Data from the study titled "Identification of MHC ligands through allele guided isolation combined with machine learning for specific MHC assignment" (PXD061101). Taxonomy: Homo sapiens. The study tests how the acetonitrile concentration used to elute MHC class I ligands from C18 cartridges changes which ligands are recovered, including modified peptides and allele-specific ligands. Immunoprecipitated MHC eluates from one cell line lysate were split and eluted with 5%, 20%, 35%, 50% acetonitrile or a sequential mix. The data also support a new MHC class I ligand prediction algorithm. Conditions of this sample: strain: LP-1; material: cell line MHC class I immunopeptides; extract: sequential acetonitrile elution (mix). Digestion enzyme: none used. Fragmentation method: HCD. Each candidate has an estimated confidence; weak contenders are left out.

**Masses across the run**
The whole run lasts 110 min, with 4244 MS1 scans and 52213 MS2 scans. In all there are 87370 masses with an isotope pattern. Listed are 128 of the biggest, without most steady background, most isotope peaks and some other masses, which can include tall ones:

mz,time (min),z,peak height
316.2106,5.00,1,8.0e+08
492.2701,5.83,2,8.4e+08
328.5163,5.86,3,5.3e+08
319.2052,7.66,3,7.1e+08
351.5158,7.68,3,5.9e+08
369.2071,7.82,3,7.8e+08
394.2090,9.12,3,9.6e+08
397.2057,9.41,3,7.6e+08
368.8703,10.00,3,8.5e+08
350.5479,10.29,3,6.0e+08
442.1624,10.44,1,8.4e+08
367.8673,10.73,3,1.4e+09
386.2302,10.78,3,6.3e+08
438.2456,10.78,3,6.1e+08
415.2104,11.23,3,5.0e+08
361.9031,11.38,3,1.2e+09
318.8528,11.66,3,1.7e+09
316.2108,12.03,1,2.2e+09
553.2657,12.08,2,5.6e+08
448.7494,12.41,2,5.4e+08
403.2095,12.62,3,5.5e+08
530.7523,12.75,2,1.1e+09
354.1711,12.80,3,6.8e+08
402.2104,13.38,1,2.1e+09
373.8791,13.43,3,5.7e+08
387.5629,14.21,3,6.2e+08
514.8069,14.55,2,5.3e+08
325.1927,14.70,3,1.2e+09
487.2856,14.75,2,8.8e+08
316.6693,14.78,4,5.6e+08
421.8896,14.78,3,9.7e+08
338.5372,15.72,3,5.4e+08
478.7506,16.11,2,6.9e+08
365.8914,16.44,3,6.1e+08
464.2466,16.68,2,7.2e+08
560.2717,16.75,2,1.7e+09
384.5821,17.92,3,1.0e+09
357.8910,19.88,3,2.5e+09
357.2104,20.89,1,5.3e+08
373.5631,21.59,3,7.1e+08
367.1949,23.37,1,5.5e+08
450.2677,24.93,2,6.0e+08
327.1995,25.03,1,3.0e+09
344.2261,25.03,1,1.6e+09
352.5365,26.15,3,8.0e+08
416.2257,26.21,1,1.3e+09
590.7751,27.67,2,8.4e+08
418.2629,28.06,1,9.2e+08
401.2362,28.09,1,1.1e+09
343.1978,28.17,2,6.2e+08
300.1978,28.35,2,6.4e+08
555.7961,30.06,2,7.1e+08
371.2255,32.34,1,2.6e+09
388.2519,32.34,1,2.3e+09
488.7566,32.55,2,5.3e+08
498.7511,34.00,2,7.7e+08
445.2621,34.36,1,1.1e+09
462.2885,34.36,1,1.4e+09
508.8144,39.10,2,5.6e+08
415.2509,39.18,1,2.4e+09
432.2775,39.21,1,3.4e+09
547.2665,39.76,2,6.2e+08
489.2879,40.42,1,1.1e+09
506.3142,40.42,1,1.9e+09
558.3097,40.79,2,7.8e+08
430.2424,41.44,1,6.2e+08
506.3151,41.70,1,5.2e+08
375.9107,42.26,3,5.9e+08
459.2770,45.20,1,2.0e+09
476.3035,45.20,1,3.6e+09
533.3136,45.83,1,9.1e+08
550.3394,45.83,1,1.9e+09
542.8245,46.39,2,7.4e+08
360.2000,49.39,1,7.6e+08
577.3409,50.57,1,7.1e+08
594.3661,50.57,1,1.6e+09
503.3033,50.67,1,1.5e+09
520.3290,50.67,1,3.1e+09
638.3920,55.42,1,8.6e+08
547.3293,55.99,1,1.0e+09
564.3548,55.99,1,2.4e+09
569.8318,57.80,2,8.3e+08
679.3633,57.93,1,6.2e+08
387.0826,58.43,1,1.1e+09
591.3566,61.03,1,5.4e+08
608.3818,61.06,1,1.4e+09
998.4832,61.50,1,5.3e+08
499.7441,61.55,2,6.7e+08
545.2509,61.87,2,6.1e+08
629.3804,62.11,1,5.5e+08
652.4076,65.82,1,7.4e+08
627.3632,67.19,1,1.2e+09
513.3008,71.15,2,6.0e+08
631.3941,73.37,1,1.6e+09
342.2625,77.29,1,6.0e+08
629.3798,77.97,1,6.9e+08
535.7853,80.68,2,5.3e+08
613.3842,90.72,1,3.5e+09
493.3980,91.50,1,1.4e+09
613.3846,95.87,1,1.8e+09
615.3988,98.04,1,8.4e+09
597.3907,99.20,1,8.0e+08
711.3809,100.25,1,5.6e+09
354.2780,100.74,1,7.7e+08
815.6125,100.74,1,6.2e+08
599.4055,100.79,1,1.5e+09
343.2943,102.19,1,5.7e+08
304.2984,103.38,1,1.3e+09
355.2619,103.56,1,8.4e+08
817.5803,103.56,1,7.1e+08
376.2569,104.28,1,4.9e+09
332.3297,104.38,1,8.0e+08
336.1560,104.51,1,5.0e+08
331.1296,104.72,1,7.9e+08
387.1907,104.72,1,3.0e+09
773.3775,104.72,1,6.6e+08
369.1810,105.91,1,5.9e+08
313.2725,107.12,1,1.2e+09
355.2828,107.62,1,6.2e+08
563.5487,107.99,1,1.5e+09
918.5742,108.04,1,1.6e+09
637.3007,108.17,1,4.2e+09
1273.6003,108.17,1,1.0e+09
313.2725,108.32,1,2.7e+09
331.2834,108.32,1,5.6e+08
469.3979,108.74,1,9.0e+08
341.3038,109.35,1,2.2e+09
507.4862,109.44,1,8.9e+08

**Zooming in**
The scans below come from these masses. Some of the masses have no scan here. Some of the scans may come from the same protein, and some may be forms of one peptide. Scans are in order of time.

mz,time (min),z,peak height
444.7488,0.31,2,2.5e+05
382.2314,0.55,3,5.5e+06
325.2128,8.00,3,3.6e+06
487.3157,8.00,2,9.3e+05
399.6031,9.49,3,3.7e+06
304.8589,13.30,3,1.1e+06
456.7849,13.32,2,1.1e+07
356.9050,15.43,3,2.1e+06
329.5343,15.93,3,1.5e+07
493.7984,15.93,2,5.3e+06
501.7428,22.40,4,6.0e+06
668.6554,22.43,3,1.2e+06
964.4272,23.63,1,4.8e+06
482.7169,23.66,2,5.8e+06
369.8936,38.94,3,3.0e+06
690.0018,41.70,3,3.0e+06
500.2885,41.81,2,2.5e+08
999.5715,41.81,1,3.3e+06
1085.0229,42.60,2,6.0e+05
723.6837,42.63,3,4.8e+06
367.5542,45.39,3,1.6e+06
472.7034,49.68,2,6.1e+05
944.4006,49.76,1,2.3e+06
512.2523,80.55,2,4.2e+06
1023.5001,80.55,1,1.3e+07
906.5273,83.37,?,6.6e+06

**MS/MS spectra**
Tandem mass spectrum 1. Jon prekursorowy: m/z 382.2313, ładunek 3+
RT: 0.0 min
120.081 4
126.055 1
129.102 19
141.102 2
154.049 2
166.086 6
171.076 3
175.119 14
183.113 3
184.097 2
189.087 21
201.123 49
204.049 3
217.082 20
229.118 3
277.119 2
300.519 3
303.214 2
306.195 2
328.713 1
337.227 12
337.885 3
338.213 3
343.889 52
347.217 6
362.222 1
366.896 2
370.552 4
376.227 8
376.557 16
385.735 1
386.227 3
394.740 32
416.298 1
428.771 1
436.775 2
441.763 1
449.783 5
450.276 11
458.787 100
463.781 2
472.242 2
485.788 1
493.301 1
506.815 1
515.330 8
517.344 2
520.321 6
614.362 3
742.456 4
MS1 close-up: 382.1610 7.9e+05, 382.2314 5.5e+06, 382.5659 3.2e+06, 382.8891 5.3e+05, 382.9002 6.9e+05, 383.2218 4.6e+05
Ion assignments: [(175.119, "y1"), (303.214, "y2"), (416.298, "y3"), (517.344, "y4"), (337.227, "y5^2"), (394.740, "y6^2"), (458.787, "y7^2"), (306.195, "y7^3"), (515.330, "y8^2"), (343.889, "y8^3"), (229.118, "b2"), (472.242, "b4"), (485.788, "b8^2"), (328.713, "y5-NH3^2"), (385.735, "y6-H2O^2"), (386.227, "y6-NH3^2"), (449.783, "y7-H2O^2"), (450.276, "y7-NH3^2"), (506.815, "y8-NH3^2"), (201.123, "a2"), (376.227, "precursor-H2O^3"), (376.557, "precursor-NH3^3")]
Match: DLKDRTIKR
Estimated probability: 0.99
Source protein: Heterogeneous nuclear ribonucleoprotein U-like protein 1 (HNRNPUL1, Q9BUJ2)

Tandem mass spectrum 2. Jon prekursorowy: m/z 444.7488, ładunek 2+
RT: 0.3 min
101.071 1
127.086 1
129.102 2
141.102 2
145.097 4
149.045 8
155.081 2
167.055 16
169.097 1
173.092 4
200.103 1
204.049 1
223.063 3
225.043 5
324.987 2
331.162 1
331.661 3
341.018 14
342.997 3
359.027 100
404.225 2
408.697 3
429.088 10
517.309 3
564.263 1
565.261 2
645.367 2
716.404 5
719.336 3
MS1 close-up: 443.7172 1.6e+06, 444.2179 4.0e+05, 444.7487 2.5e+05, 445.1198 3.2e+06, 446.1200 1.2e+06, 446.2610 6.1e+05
Ion assignments: [(404.225, "y3"), (517.309, "y4"), (645.367, "y5"), (716.404, "y6"), (173.092, "b2"), (155.081, "b2-H2O"), (145.097, "a2"), (101.071, "imm(Q)")]
Match: TAAQITQR
Estimated probability: 0.70
Other contenders: ATAQLQRT (prob. 0.15)
Source protein: HLA class I histocompatibility antigen, B alpha chain (HLA-B, P01889) (or a close relative), if the peptide is right

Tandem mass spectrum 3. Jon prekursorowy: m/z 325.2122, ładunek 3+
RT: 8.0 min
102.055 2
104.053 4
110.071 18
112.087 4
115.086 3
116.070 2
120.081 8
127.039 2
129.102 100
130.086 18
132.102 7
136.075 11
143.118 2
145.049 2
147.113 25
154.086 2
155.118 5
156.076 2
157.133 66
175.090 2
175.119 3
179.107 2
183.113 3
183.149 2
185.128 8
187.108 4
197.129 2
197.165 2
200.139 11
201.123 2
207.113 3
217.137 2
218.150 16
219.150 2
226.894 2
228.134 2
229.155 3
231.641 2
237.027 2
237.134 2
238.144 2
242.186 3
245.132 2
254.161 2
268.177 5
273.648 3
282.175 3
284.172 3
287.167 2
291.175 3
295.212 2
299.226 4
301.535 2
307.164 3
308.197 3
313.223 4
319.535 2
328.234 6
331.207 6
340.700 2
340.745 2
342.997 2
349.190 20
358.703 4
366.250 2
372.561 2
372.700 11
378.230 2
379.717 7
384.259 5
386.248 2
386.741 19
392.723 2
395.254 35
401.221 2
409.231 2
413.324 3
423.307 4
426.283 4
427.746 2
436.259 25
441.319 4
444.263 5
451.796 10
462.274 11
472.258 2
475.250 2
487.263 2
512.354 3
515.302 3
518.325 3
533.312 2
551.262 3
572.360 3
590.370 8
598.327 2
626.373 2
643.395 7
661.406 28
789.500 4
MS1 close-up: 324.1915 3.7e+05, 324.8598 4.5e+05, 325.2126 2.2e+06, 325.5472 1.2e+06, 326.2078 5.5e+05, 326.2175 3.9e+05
Ion assignments: [(147.113, "y1"), (218.150, "y2"), (349.190, "y3"), (462.274, "y4"), (231.641, "y4^2"), (590.370, "y5"), (661.406, "y6"), (331.207, "y6^2"), (789.500, "y7"), (395.254, "y7^2"), (451.796, "y8^2"), (301.535, "y8^3"), (185.128, "b2"), (313.223, "b3"), (384.259, "b4"), (512.354, "b5"), (129.102, "y1-H2O"), (130.086, "y1-NH3"), (200.139, "y2-H2O"), (201.123, "y2-NH3"), (444.263, "y4-H2O"), (386.741, "y7-NH3^2"), (295.212, "b3-H2O"), (366.250, "b4-H2O"), (157.133, "a2"), (319.535, "precursor-NH3^3"), (217.137, "internal IM-CO"), (242.186, "internal IK"), (245.132, "internal IM"), (328.234, "internal KAK"), (441.319, "internal IKAK"), (104.053, "imm(M)")]
Match: AIKAKIMAK
Estimated probability: 0.99
Source protein: Parafibromin (CDC73, Q6P1J9)

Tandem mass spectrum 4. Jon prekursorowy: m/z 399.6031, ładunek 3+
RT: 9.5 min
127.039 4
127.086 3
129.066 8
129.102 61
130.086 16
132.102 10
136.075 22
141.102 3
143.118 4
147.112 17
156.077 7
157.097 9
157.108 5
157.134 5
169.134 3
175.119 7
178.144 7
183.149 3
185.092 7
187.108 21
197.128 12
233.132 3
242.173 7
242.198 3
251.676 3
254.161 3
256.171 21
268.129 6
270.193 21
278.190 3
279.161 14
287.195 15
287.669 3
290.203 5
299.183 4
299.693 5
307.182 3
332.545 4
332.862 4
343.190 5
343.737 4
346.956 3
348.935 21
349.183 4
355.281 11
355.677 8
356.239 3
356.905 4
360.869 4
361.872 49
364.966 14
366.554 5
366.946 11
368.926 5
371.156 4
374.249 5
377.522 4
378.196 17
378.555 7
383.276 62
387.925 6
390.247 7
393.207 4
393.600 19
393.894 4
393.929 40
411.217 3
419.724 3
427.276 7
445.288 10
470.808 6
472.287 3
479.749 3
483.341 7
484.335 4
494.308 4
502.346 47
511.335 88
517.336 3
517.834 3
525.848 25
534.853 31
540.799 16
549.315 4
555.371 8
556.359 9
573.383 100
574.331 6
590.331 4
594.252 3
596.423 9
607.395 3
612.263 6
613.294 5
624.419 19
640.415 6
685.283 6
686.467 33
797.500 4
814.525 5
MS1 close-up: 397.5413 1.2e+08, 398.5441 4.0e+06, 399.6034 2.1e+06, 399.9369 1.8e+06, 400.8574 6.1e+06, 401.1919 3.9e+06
Ion assignments: [(147.112, "y1"), (502.346, "y4"), (251.676, "y4^2"), (573.383, "y5"), (287.195, "y5^2"), (686.467, "y6"), (343.737, "y6^2"), (814.525, "y7"), (270.193, "b2"), (383.276, "b3"), (511.335, "b4"), (256.171, "b4^2"), (624.419, "b5"), (525.848, "b9^2"), (129.102, "y1-H2O"), (130.086, "y1-NH3"), (484.335, "y4-H2O"), (556.359, "y5-NH3"), (797.500, "y7-NH3"), (127.086, "b2-NH3^2"), (494.308, "b4-NH3"), (607.395, "b5-NH3"), (517.336, "b9-NH3^2"), (242.198, "a2"), (355.281, "a3"), (483.341, "a4"), (596.423, "a5"), (393.600, "precursor-H2O^3"), (393.929, "precursor-NH3^3"), (299.183, "internal AAR"), (356.239, "internal ARK"), (427.276, "internal AARK"), (517.834, "b9-NH3^2 13C")]
Match: RLIQIAARKK
Estimated probability: 0.99
Source protein: Heterogeneous nuclear ribonucleoprotein U-like protein 1 (HNRNPUL1, Q9BUJ2)

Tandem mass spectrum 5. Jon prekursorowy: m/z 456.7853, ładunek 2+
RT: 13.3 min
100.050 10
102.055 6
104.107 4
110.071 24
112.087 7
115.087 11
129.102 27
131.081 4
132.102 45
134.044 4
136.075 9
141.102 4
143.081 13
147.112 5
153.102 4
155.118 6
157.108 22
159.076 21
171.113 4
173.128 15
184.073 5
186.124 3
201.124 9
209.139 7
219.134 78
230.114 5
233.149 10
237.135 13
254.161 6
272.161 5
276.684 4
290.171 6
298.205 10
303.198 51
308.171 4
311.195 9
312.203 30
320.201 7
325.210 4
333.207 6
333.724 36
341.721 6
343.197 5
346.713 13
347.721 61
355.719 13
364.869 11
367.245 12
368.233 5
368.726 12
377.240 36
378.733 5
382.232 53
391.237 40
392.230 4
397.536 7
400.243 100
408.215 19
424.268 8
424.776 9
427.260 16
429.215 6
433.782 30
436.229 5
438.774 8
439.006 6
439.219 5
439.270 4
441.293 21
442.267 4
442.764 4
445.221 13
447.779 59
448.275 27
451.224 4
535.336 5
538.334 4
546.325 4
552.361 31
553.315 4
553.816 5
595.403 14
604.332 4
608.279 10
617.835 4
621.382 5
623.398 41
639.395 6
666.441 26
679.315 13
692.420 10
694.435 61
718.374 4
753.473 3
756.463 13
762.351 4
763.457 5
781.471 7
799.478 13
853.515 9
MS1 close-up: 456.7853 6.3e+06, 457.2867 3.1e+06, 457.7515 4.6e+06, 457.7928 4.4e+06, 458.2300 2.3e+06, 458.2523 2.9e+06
Ion assignments: [(132.102, "y1"), (219.134, "y2"), (290.171, "y3"), (546.325, "y6"), (756.463, "y8"), (378.733, "y8^2"), (254.161, "b2"), (367.245, "b3"), (424.268, "b4"), (552.361, "b5"), (276.684, "b5^2"), (623.398, "b6"), (312.203, "b6^2"), (694.435, "b7"), (347.721, "b7^2"), (781.471, "b8"), (391.237, "b8^2"), (201.124, "y2-H2O"), (272.161, "y3-H2O"), (343.197, "y4-H2O"), (237.135, "b2-NH3"), (535.336, "b5-NH3"), (303.198, "b6-H2O^2"), (763.457, "b8-H2O"), (382.232, "b8-H2O^2"), (595.403, "a6"), (666.441, "a7"), (753.473, "a8"), (447.779, "precursor-H2O^2"), (448.275, "precursor-NH3^2"), (115.087, "internal AA-CO"), (131.081, "internal AS-CO"), (143.081, "internal AA"), (159.076, "internal AS"), (171.113, "internal LG"), (186.124, "internal GK"), (230.114, "internal AAS"), (538.334, "internal PLGKAA"), (112.087, "imm(R-NH3)")]
Match: RPLGKAASL
Estimated probability: 0.99
Source protein: Eukaryotic translation initiation factor 4 gamma 1 (EIF4G1, Q04637)

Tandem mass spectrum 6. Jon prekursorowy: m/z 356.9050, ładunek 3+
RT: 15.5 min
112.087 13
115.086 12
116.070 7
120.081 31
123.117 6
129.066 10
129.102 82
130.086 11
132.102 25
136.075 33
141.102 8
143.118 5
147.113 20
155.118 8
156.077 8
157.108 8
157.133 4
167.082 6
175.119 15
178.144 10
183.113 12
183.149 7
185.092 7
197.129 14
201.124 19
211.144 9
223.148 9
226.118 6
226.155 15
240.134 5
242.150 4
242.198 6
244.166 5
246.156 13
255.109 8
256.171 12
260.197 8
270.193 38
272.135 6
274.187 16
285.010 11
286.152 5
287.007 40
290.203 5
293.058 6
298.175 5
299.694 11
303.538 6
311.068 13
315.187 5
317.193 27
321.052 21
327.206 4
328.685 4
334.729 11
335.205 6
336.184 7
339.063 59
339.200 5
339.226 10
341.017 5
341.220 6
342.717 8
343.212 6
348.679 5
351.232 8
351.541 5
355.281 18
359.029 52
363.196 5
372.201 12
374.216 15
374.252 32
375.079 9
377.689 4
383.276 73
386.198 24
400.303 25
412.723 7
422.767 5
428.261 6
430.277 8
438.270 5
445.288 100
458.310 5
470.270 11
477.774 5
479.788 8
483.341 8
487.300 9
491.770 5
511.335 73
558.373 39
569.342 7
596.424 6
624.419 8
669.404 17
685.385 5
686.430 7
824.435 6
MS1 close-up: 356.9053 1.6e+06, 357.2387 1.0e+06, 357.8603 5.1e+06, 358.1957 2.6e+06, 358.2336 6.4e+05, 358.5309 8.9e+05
Compared with scan 4, this peptide measures about 128.09 Da lighter. Recurring here: scan 4's b2, b3, b4, b4^2, b5 and y1. Shifted by that mass, divided by the ion's charge: scan 4's y4 to 374.252 (y3 here), y5 to 445.288 (y4 here), y5^2 to 223.148 (y4^2 here), y6 to 558.373 (y5 here), y7 to 686.430 (y6 here).
Ion assignments: [(147.113, "y1"), (374.252, "y3"), (445.288, "y4"), (223.148, "y4^2"), (558.373, "y5"), (686.430, "y6"), (270.193, "b2"), (383.276, "b3"), (511.335, "b4"), (256.171, "b4^2"), (624.419, "b5"), (129.102, "y1-H2O"), (130.086, "y1-NH3"), (428.261, "y4-NH3"), (669.404, "y6-NH3"), (335.205, "y6-NH3^2"), (339.226, "b6-H2O^2"), (242.198, "a2"), (355.281, "a3"), (483.341, "a4"), (596.424, "a5"), (351.232, "precursor-NH3^3"), (112.087, "imm(R-NH3)")]
Match: RLIQIAARK
Estimated probability: 0.99
Source protein: Heterogeneous nuclear ribonucleoprotein U-like protein 1 (HNRNPUL1, Q9BUJ2)

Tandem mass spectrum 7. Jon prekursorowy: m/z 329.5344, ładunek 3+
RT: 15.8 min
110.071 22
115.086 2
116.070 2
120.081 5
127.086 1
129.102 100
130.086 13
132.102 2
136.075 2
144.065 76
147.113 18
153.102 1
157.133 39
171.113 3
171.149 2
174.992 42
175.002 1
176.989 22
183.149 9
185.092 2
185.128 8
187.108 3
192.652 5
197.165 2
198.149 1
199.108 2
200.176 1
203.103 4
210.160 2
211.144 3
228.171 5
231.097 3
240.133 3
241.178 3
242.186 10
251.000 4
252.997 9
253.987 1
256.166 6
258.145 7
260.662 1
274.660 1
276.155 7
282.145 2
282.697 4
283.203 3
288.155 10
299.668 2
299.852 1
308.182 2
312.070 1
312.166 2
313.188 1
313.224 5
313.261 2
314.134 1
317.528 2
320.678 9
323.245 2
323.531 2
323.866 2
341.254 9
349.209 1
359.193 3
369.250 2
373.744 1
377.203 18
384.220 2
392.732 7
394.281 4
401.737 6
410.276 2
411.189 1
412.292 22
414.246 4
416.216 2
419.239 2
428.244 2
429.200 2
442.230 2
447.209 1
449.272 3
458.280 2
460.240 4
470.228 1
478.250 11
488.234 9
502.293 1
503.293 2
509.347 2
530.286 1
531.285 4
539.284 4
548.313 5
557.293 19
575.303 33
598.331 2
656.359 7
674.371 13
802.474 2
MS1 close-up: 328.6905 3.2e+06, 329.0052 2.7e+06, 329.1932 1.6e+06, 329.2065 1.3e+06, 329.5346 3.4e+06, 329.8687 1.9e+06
Ion assignments: [(147.113, "y1"), (276.155, "y2"), (377.203, "y3"), (478.250, "y4"), (575.303, "y5"), (288.155, "y5^2"), (674.371, "y6"), (802.474, "y7"), (401.737, "y7^2"), (458.280, "y8^2"), (185.128, "b2"), (313.224, "b3"), (412.292, "b4"), (509.347, "b5"), (129.102, "y1-H2O"), (130.086, "y1-NH3"), (258.145, "y2-H2O"), (359.193, "y3-H2O"), (460.240, "y4-H2O"), (557.293, "y5-H2O"), (656.359, "y6-H2O"), (392.732, "y7-H2O^2"), (449.272, "y8-H2O^2"), (394.281, "b4-H2O"), (157.133, "a2"), (323.531, "precursor-H2O^3"), (341.254, "internal LKV"), (429.200, "internal PTTE"), (323.866, "precursor-H2O^3 13C")]
Match: ALKVPTTEK
Estimated probability: 0.99
Source protein: Eukaryotic translation initiation factor 4 gamma 1 (EIF4G1, Q04637)

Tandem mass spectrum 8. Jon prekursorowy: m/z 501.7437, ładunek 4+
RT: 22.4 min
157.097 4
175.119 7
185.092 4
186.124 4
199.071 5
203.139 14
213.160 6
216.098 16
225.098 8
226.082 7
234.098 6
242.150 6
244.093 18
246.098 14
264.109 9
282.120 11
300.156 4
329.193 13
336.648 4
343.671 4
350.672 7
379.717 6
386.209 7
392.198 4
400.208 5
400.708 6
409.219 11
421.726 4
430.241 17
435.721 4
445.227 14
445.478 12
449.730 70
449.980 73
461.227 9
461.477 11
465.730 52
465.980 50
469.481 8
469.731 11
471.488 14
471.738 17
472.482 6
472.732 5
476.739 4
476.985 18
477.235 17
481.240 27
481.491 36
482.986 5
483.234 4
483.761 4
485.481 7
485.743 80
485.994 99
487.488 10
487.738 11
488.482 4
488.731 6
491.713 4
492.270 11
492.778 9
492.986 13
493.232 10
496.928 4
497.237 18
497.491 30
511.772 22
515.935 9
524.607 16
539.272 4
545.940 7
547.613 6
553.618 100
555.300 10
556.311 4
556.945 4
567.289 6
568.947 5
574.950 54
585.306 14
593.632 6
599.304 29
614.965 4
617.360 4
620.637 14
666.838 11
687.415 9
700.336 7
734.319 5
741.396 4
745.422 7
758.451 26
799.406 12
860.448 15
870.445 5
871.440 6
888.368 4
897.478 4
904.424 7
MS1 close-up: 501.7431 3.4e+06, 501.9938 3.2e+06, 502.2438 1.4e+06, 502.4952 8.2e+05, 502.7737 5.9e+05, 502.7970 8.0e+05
Ion assignments: [(175.119, "y1"), (329.193, "y3"), (379.717, "y7^2"), (430.241, "y8^2"), (511.772, "y9^2"), (585.306, "y10^2"), (666.838, "y11^2"), (496.928, "y12^3"), (545.940, "y13^3"), (574.950, "y14^3"), (620.637, "y15^3"), (465.730, "y15^4"), (487.488, "y16^4"), (282.120, "b3"), (336.648, "b6^2"), (491.713, "b8^2"), (555.300, "y5-NH3"), (741.396, "y7-NH3"), (421.726, "y8-NH3^2"), (264.109, "b3-H2O"), (485.743, "precursor-CH4SO^4"), (497.237, "precursor-H2O^4"), (497.491, "precursor-NH3^4"), (465.980, "y15^4 13C"), (485.994, "precursor-CH4SO^4 13C"), (487.738, "y16^4 13C")]
Match: GSHSM[Oxidation]RYFYTSVSRPGR
Estimated probability: 0.99
Source protein: HLA class I histocompatibility antigen, B alpha chain (HLA-B, P01889)
Likely co-fragmented peptide: NEATRQVAL, 2+, precursor 501.27. Ions: y2 203.139, b2 244.093, y6 687.415, b6 700.336, y7 758.451, b7 799.406, b8 870.445

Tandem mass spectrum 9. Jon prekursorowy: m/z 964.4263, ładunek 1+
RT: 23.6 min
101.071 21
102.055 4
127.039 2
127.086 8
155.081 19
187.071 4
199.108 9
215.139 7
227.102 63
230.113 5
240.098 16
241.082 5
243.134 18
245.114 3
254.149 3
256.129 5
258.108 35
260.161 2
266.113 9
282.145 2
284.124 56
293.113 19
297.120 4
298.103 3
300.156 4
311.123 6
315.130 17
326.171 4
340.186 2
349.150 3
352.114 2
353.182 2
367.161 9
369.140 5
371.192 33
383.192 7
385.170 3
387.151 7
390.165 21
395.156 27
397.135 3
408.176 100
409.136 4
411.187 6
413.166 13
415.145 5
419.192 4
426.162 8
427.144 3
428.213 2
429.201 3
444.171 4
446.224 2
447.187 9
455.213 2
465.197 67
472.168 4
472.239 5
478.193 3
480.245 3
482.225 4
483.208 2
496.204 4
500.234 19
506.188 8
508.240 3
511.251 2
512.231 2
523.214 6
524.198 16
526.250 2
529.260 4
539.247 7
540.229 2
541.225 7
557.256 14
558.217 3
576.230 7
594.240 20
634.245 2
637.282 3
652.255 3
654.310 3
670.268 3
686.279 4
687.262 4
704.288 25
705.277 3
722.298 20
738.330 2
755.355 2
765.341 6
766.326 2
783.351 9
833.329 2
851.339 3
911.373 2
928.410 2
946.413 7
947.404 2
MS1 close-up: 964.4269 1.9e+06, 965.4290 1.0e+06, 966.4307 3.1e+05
Ion assignments: [(311.123, "y2"), (408.176, "y3"), (465.197, "y4"), (594.240, "y5"), (722.298, "y6"), (851.339, "y7"), (243.134, "b2"), (371.192, "b3"), (500.234, "b4"), (557.256, "b5"), (654.310, "b6"), (783.351, "b7"), (293.113, "y2-H2O"), (390.165, "y3-H2O"), (447.187, "y4-H2O"), (576.230, "y5-H2O"), (704.288, "y6-H2O"), (705.277, "y6-NH3"), (833.329, "y7-H2O"), (482.225, "b4-H2O"), (483.208, "b4-NH3"), (539.247, "b5-H2O"), (540.229, "b5-NH3"), (637.282, "b6-NH3"), (765.341, "b7-H2O"), (766.326, "b7-NH3"), (215.139, "a2"), (472.239, "a4"), (529.260, "a5"), (755.355, "a7"), (946.413, "precursor-H2O"), (947.404, "precursor-NH3"), (127.086, "internal GP-CO"), (155.081, "internal GP"), (187.071, "internal EG"), (199.108, "internal PE-CO"), (227.102, "internal PE"), (230.113, "internal EQ-CO"), (240.098, "internal EQ-H2O"), (258.108, "internal EQ"), (266.113, "internal EGP-H2O"), (284.124, "internal EGP"), (297.120, "internal QEG-H2O"), (315.130, "internal QEG"), (369.140, "internal EQE-H2O"), (387.151, "internal EQE"), (413.166, "internal EGPE"), (444.171, "internal EQEG"), (101.071, "imm(Q)"), (102.055, "imm(E)")]
Match: IEQEGPEY
Estimated probability: 0.99
Source protein: HLA class I histocompatibility antigen, B alpha chain (HLA-B, P01889) (or a close relative)

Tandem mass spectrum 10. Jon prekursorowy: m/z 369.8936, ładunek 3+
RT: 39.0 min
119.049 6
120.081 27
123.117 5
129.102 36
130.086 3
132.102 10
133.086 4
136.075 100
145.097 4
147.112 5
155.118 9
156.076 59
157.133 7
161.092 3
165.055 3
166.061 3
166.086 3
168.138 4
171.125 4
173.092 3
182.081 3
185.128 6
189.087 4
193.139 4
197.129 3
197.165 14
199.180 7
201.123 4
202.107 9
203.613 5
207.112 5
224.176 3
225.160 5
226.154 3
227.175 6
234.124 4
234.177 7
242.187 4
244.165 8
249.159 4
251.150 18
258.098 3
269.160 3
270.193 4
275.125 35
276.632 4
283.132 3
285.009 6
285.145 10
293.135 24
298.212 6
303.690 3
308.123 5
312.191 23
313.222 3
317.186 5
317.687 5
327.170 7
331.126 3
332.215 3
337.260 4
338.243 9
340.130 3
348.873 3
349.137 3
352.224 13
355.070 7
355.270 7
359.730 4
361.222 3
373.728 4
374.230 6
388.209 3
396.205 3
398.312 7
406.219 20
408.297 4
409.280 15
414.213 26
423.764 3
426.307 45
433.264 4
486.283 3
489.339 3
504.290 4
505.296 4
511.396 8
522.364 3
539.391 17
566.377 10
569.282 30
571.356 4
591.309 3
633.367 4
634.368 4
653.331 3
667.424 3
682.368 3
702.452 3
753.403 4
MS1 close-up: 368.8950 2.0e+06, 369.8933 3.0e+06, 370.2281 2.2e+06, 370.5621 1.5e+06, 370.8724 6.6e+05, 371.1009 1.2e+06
Ion assignments: [(156.076, "y1"), (293.135, "y2"), (406.219, "y3"), (203.613, "y3^2"), (569.282, "y4"), (285.145, "y4^2"), (682.368, "y5"), (753.403, "y6"), (242.187, "b2"), (355.270, "b3"), (426.307, "b4"), (539.391, "b5"), (702.452, "b6"), (275.125, "y2-H2O"), (388.209, "y3-H2O"), (224.176, "b2-H2O"), (225.160, "b2-NH3"), (337.260, "b3-H2O"), (338.243, "b3-NH3"), (408.297, "b4-H2O"), (409.280, "b4-NH3"), (522.364, "b5-NH3"), (398.312, "a4"), (511.396, "a5"), (157.133, "internal LA-CO"), (185.128, "internal LA"), (199.180, "internal LL-CO"), (227.175, "internal LL"), (251.150, "internal LH"), (298.212, "internal LLA"), (414.213, "internal YLH"), (136.075, "imm(Y)")]
Match: KLLAIYLHH
Estimated probability: 0.99
Source protein: FAS-associated factor 1 (FAF1, Q9UNN5)

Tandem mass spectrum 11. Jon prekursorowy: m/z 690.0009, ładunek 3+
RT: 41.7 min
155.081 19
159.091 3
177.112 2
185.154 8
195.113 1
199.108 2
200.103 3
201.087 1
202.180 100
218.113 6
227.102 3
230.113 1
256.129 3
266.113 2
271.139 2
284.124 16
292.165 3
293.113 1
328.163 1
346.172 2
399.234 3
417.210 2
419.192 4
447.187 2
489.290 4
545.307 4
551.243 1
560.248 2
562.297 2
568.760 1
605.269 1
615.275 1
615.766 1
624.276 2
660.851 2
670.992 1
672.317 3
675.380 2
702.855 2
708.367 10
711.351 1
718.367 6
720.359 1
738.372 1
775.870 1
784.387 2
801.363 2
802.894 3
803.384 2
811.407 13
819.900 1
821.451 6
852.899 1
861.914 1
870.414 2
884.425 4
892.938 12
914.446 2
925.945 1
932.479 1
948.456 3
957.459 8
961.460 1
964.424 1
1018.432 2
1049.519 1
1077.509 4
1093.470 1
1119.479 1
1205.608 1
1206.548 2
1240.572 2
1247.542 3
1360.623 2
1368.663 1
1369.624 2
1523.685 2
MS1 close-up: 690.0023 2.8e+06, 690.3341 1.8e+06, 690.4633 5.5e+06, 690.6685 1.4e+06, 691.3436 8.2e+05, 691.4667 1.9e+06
Ion assignments: [(218.113, "y2"), (346.172, "y3"), (417.210, "y4"), (545.307, "y5"), (708.367, "y6"), (821.451, "y7"), (660.851, "y11^2"), (718.367, "y12^2"), (811.407, "y13^2"), (892.938, "y14^2"), (957.459, "y15^2"), (670.992, "y16^3"), (155.081, "b2"), (284.124, "b3"), (447.187, "b4"), (1018.432, "b8"), (1119.479, "b9"), (560.248, "b9^2"), (1247.542, "b10"), (624.276, "b10^2"), (1360.623, "b11"), (1523.685, "b12"), (861.914, "b14^2"), (925.945, "b15^2"), (961.460, "b16^2"), (200.103, "y2-H2O"), (201.087, "y2-NH3"), (328.163, "y3-H2O"), (932.479, "y8-NH3"), (802.894, "y13-NH3^2"), (884.425, "y14-NH3^2"), (948.456, "y15-H2O^2"), (266.113, "b3-H2O"), (551.243, "b9-H2O^2"), (615.275, "b10-H2O^2"), (615.766, "b10-NH3^2"), (256.129, "a3"), (419.192, "a4"), (199.108, "internal PE-CO"), (227.102, "internal PE"), (230.113, "internal TQ"), (271.139, "internal AQA"), (292.165, "internal YK"), (293.113, "internal EY"), (399.234, "internal KAQA"), (159.091, "imm(W)")]
Match: GPEYWDRNTQIYKAQAQ
Estimated probability: 0.99
Source protein: HLA class I histocompatibility antigen, B alpha chain (HLA-B, P01889)

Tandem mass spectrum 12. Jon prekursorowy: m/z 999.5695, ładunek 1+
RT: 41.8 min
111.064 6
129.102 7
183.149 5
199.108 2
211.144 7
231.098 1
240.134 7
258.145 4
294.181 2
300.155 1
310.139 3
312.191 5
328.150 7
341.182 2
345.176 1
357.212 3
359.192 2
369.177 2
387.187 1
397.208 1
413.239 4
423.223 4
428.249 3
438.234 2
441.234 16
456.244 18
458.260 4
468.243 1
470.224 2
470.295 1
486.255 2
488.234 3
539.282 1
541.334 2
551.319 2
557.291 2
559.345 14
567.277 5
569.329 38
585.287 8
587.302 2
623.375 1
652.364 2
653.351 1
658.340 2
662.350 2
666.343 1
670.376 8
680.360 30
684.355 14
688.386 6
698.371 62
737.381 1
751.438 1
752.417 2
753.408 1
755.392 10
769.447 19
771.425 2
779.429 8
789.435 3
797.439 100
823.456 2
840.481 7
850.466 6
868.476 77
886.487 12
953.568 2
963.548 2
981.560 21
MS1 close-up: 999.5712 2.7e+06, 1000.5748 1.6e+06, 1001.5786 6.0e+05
Ion assignments: [(559.345, "y5"), (688.386, "y6"), (789.435, "y7"), (886.487, "y8"), (211.144, "b2"), (312.191, "b3"), (441.234, "b4"), (569.329, "b5"), (698.371, "b6"), (797.439, "b7"), (868.476, "b8"), (413.239, "y4-H2O"), (541.334, "y5-H2O"), (670.376, "y6-H2O"), (771.425, "y7-H2O"), (423.223, "b4-H2O"), (551.319, "b5-H2O"), (680.360, "b6-H2O"), (779.429, "b7-H2O"), (850.466, "b8-H2O"), (183.149, "a2"), (769.447, "a7"), (840.481, "a8"), (981.560, "precursor-H2O"), (199.108, "internal PT"), (231.098, "internal TE"), (240.134, "internal EK-H2O"), (258.145, "internal EK"), (300.155, "internal EVA"), (310.139, "internal PTE-H2O"), (328.150, "internal PTE"), (341.182, "internal TEK-H2O"), (357.212, "internal KEV"), (359.192, "internal TEK"), (369.177, "internal EKE-H2O"), (387.187, "internal EKE"), (428.249, "internal KEVA"), (456.244, "internal PTEK"), (486.255, "internal EKEV"), (488.234, "internal TEKE"), (585.287, "internal PTEKE"), (684.355, "internal PTEKEV")]
Match: LPTEKEVAL
Estimated probability: 0.99
Source protein: Microtubule-associated protein 4 (MAP4, P27816)

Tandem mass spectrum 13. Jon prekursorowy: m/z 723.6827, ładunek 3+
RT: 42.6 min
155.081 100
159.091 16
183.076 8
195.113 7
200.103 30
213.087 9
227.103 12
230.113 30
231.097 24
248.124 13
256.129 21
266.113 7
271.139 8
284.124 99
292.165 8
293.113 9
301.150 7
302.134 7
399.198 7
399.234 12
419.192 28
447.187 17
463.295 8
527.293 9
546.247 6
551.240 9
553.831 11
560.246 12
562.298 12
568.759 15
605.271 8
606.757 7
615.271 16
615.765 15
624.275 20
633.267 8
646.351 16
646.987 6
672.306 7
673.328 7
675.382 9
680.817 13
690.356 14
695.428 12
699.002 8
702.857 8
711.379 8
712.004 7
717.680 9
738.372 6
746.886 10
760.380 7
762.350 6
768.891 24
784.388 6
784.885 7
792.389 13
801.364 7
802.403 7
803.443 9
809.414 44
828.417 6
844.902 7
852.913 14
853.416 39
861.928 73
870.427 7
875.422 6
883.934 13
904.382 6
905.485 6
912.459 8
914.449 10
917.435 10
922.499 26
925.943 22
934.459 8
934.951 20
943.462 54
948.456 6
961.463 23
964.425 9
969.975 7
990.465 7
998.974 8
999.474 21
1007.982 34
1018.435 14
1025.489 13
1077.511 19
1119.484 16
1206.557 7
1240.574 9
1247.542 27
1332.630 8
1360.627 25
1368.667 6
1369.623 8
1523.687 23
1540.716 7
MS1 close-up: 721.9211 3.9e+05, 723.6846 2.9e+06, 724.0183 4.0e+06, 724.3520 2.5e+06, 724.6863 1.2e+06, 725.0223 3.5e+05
Against scan 11, this peptide measures about 101.05 Da heavier. Shared peaks include that scan's b9, b9^2, b10, b10^2, b11, b12, b15^2 and b16^2. Moved by the same mass, divided by the ion's charge: that scan's y5 to 646.351 (y6 here), y6 to 809.414 (y7 here), y7 to 922.499 (y8 here), y11^2 to 711.379 (y12^2 here), y12^2 to 768.891 (y13^2 here).
Ion assignments: [(248.124, "y2"), (646.351, "y6"), (809.414, "y7"), (922.499, "y8"), (711.379, "y12^2"), (768.891, "y13^2"), (943.462, "y15^2"), (1007.982, "y16^2"), (155.081, "b2"), (284.124, "b3"), (447.187, "b4"), (633.267, "b5"), (1018.435, "b8"), (1119.484, "b9"), (560.246, "b9^2"), (1247.542, "b10"), (624.275, "b10^2"), (1360.627, "b11"), (680.817, "b11^2"), (1523.687, "b12"), (762.350, "b12^2"), (925.943, "b15^2"), (961.463, "b16^2"), (1025.489, "b17^2"), (230.113, "y2-H2O"), (231.097, "y2-NH3"), (301.150, "y3-H2O"), (302.134, "y3-NH3"), (792.389, "y7-NH3"), (760.380, "y13-NH3^2"), (934.459, "y15-H2O^2"), (934.951, "y15-NH3^2"), (998.974, "y16-H2O^2"), (999.474, "y16-NH3^2"), (266.113, "b3-H2O"), (551.240, "b9-H2O^2"), (615.271, "b10-H2O^2"), (615.765, "b10-NH3^2"), (672.306, "b11-NH3^2"), (852.913, "b14-H2O^2"), (917.435, "b15-NH3^2"), (256.129, "a3"), (419.192, "a4"), (605.271, "a5"), (1332.630, "a11"), (717.680, "precursor-H2O^3"), (200.103, "internal AQ"), (227.103, "internal PE"), (271.139, "internal AQA"), (292.165, "internal YK"), (293.113, "internal EY"), (399.198, "internal AQAQ"), (399.234, "internal KAQA"), (159.091, "imm(W)")]
Match: GPEYWDRNTQIYKAQAQT
Estimated probability: 0.99
Source protein: HLA class I histocompatibility antigen, B alpha chain (HLA-B, P01889)

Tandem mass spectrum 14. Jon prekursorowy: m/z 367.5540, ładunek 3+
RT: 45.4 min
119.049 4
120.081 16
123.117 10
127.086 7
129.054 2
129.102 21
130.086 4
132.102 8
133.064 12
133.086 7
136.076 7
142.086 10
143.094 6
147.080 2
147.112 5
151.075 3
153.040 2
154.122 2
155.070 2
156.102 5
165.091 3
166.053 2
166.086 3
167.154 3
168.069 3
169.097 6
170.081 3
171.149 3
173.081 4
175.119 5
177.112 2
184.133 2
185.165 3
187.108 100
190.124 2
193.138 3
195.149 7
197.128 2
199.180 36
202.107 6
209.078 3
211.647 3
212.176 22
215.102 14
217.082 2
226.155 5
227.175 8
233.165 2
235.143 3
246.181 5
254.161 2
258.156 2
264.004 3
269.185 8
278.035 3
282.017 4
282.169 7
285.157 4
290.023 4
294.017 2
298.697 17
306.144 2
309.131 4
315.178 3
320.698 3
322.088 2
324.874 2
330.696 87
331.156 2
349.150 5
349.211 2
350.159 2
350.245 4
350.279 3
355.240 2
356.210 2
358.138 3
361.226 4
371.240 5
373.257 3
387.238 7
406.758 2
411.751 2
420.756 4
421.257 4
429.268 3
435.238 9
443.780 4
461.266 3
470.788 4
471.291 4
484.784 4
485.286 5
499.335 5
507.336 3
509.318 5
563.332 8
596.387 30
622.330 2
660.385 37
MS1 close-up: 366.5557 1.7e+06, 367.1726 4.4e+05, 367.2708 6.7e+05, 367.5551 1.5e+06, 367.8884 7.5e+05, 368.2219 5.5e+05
Ion assignments: [(175.119, "y1"), (435.238, "y3"), (563.332, "y4"), (282.169, "y4^2"), (660.385, "y5"), (330.696, "y5^2"), (387.238, "y6^2"), (443.780, "y7^2"), (215.102, "b2"), (258.156, "y2-CH4SO"), (371.240, "y3-CH4SO"), (499.335, "y4-CH4SO"), (596.387, "y5-CH4SO"), (298.697, "y5-CH4SO^2"), (355.240, "y6-CH4SO^2"), (187.108, "a2")]
Match: DVLIPKIM[Oxidation]R
Estimated probability: 0.99
Source protein: COX assembly mitochondrial protein homolog (CMC1, Q7Z7K0)

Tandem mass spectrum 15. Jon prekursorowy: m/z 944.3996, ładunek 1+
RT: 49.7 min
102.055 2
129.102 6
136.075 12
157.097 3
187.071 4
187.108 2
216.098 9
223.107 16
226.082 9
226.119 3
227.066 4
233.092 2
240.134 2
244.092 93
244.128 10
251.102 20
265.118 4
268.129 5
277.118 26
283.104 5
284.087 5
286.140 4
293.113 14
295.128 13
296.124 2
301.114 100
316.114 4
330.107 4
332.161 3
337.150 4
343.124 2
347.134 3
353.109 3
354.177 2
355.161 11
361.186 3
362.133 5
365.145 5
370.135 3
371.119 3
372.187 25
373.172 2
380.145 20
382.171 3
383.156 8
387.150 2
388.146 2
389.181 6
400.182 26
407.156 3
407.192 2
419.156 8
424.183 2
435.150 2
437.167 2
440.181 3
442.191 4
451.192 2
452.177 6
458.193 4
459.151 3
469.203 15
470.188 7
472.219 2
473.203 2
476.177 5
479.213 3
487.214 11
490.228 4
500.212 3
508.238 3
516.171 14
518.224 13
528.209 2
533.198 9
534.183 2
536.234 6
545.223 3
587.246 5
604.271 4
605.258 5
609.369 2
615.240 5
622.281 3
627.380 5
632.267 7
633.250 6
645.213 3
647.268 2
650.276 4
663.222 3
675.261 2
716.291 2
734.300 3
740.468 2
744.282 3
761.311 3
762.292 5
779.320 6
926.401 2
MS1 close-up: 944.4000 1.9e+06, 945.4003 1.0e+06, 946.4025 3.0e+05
Ion assignments: [(295.128, "y2"), (458.193, "y3"), (545.223, "y4"), (244.092, "b2"), (301.114, "b3"), (400.182, "b4"), (487.214, "b5"), (650.276, "b6"), (779.320, "b7"), (277.118, "y2-H2O"), (440.181, "y3-H2O"), (382.171, "b4-H2O"), (383.156, "b4-NH3"), (469.203, "b5-H2O"), (470.188, "b5-NH3"), (632.267, "b6-H2O"), (633.250, "b6-NH3"), (761.311, "b7-H2O"), (762.292, "b7-NH3"), (216.098, "a2"), (372.187, "a4"), (622.281, "a6"), (129.102, "internal GV-CO"), (157.097, "internal GV"), (187.071, "internal EG"), (187.108, "internal VS"), (223.107, "internal SY-CO"), (226.119, "internal GVS-H2O"), (233.092, "internal SY-H2O"), (244.128, "internal GVS"), (251.102, "internal SY"), (265.118, "internal YE-CO"), (268.129, "internal EGV-H2O"), (286.140, "internal EGV"), (293.113, "internal YE"), (362.133, "internal SYE-H2O"), (373.172, "internal EGVS"), (380.145, "internal SYE"), (407.192, "internal GVSY"), (479.213, "internal VSYE"), (102.055, "imm(E)"), (136.075, "imm(Y)")]
Match: NEGVSYEF
Estimated probability: 0.99
Source protein: Signal-induced proliferation-associated 1-like protein 1 (SIPA1L1, O43166)

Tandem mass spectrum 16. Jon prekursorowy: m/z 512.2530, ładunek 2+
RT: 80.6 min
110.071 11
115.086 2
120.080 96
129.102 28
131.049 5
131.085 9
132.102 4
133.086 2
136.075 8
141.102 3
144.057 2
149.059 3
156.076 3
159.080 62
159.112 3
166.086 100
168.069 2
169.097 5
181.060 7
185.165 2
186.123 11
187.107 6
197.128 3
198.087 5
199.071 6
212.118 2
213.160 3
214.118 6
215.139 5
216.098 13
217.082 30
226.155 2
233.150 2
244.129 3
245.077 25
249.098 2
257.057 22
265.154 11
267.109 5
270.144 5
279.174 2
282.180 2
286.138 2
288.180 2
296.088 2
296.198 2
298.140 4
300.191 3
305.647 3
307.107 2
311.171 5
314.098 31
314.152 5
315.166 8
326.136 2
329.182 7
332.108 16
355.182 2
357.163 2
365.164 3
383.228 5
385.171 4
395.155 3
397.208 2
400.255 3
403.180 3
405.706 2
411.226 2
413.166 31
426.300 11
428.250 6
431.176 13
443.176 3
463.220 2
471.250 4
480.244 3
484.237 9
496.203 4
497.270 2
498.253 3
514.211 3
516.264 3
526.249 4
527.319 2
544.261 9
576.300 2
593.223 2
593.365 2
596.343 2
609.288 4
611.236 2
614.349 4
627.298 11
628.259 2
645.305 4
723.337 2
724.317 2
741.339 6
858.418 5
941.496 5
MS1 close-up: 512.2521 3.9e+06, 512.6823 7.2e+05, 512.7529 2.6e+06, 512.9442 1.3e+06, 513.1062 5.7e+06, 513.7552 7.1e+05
Ion assignments: [(166.086, "y1"), (265.154, "y2"), (480.244, "y4"), (245.077, "b2"), (332.108, "b3"), (431.176, "b4"), (544.261, "b5"), (645.305, "b6"), (858.418, "b8"), (463.220, "y4-NH3"), (576.300, "y5-NH3"), (314.098, "b3-H2O"), (413.166, "b4-H2O"), (526.249, "b5-H2O"), (627.298, "b6-H2O"), (741.339, "b7-H2O"), (217.082, "a2"), (403.180, "a4"), (516.264, "a5"), (159.112, "internal SV-CO"), (169.097, "internal SV-H2O"), (185.165, "internal VL-CO"), (186.123, "internal NV-CO"), (187.107, "internal SV"), (197.128, "internal LT-H2O"), (198.087, "internal TN-H2O"), (213.160, "internal VL"), (214.118, "internal NV"), (215.139, "internal LT"), (216.098, "internal TN"), (282.180, "internal SVL-H2O"), (300.191, "internal SVL"), (311.171, "internal LTN-H2O"), (315.166, "internal TNV"), (329.182, "internal LTN"), (428.250, "internal VLTN"), (120.080, "imm(F)")]
Match: DESVLTNVF
Estimated probability: 0.99
Source protein: FAS-associated factor 1 (FAF1, Q9UNN5)

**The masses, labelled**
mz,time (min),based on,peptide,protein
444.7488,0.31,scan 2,TAAQITQR (uncertain),"HLA-B (or a close relative), if the peptide is right"
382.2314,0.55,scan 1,DLKDRTIKR,HNRNPUL1
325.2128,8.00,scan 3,AIKAKIMAK,CDC73
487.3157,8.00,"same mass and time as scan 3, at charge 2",AIKAKIMAK,CDC73
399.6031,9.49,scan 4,RLIQIAARKK,HNRNPUL1
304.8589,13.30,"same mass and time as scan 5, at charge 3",RPLGKAASL,EIF4G1
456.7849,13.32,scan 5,RPLGKAASL,EIF4G1
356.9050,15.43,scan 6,RLIQIAARK,HNRNPUL1
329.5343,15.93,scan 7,ALKVPTTEK,EIF4G1
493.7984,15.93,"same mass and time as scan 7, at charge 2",ALKVPTTEK,EIF4G1
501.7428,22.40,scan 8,GSHSM[Oxidation]RYFYTSVSRPGR,HLA-B
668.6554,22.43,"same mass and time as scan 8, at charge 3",GSHSM[Oxidation]RYFYTSVSRPGR,HLA-B
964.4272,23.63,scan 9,IEQEGPEY,HLA-B (or a close relative)
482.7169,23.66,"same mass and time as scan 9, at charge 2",IEQEGPEY,HLA-B (or a close relative)
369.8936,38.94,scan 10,KLLAIYLHH,FAF1
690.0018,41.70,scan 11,GPEYWDRNTQIYKAQAQ,HLA-B
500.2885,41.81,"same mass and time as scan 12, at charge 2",LPTEKEVAL,MAP4
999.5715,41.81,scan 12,LPTEKEVAL,MAP4
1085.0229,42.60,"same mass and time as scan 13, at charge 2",GPEYWDRNTQIYKAQAQT,HLA-B
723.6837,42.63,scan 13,GPEYWDRNTQIYKAQAQT,HLA-B
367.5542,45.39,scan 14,DVLIPKIM[Oxidation]R,CMC1
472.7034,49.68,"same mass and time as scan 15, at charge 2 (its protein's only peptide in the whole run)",NEGVSYEF,SIPA1L1 (rests on one peptide)
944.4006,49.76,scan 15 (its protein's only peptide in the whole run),NEGVSYEF,SIPA1L1 (rests on one peptide)
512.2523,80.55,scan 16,DESVLTNVF,FAF1
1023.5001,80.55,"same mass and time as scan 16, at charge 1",DESVLTNVF,FAF1
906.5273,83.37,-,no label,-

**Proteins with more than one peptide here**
- Scans 1, 4 and 6: 3 peptides of Heterogeneous nuclear ribonucleoprotein U-like protein 1 (HNRNPUL1, Q9BUJ2). These scans cover residues 490-499 and 537-545 of its 856 residues.
- Scans 5 and 7: 2 peptides of Eukaryotic translation initiation factor 4 gamma 1 (EIF4G1, Q04637). These scans cover residues 824-832 and 1367-1375 of its 1599 residues.
- Scans 8, 9, 11 and 13: 4 peptides of HLA class I histocompatibility antigen, B alpha chain (HLA-B, P01889). These scans cover residues 25-41 and 76-97 of its 362 residues. 1 of the peptides could also come from a close relative. Scan 2 may belong here too.
- Scans 10 and 16: 2 peptides of FAS-associated factor 1 (FAF1, Q9UNN5). These scans cover residues 373-390 of its 650 residues.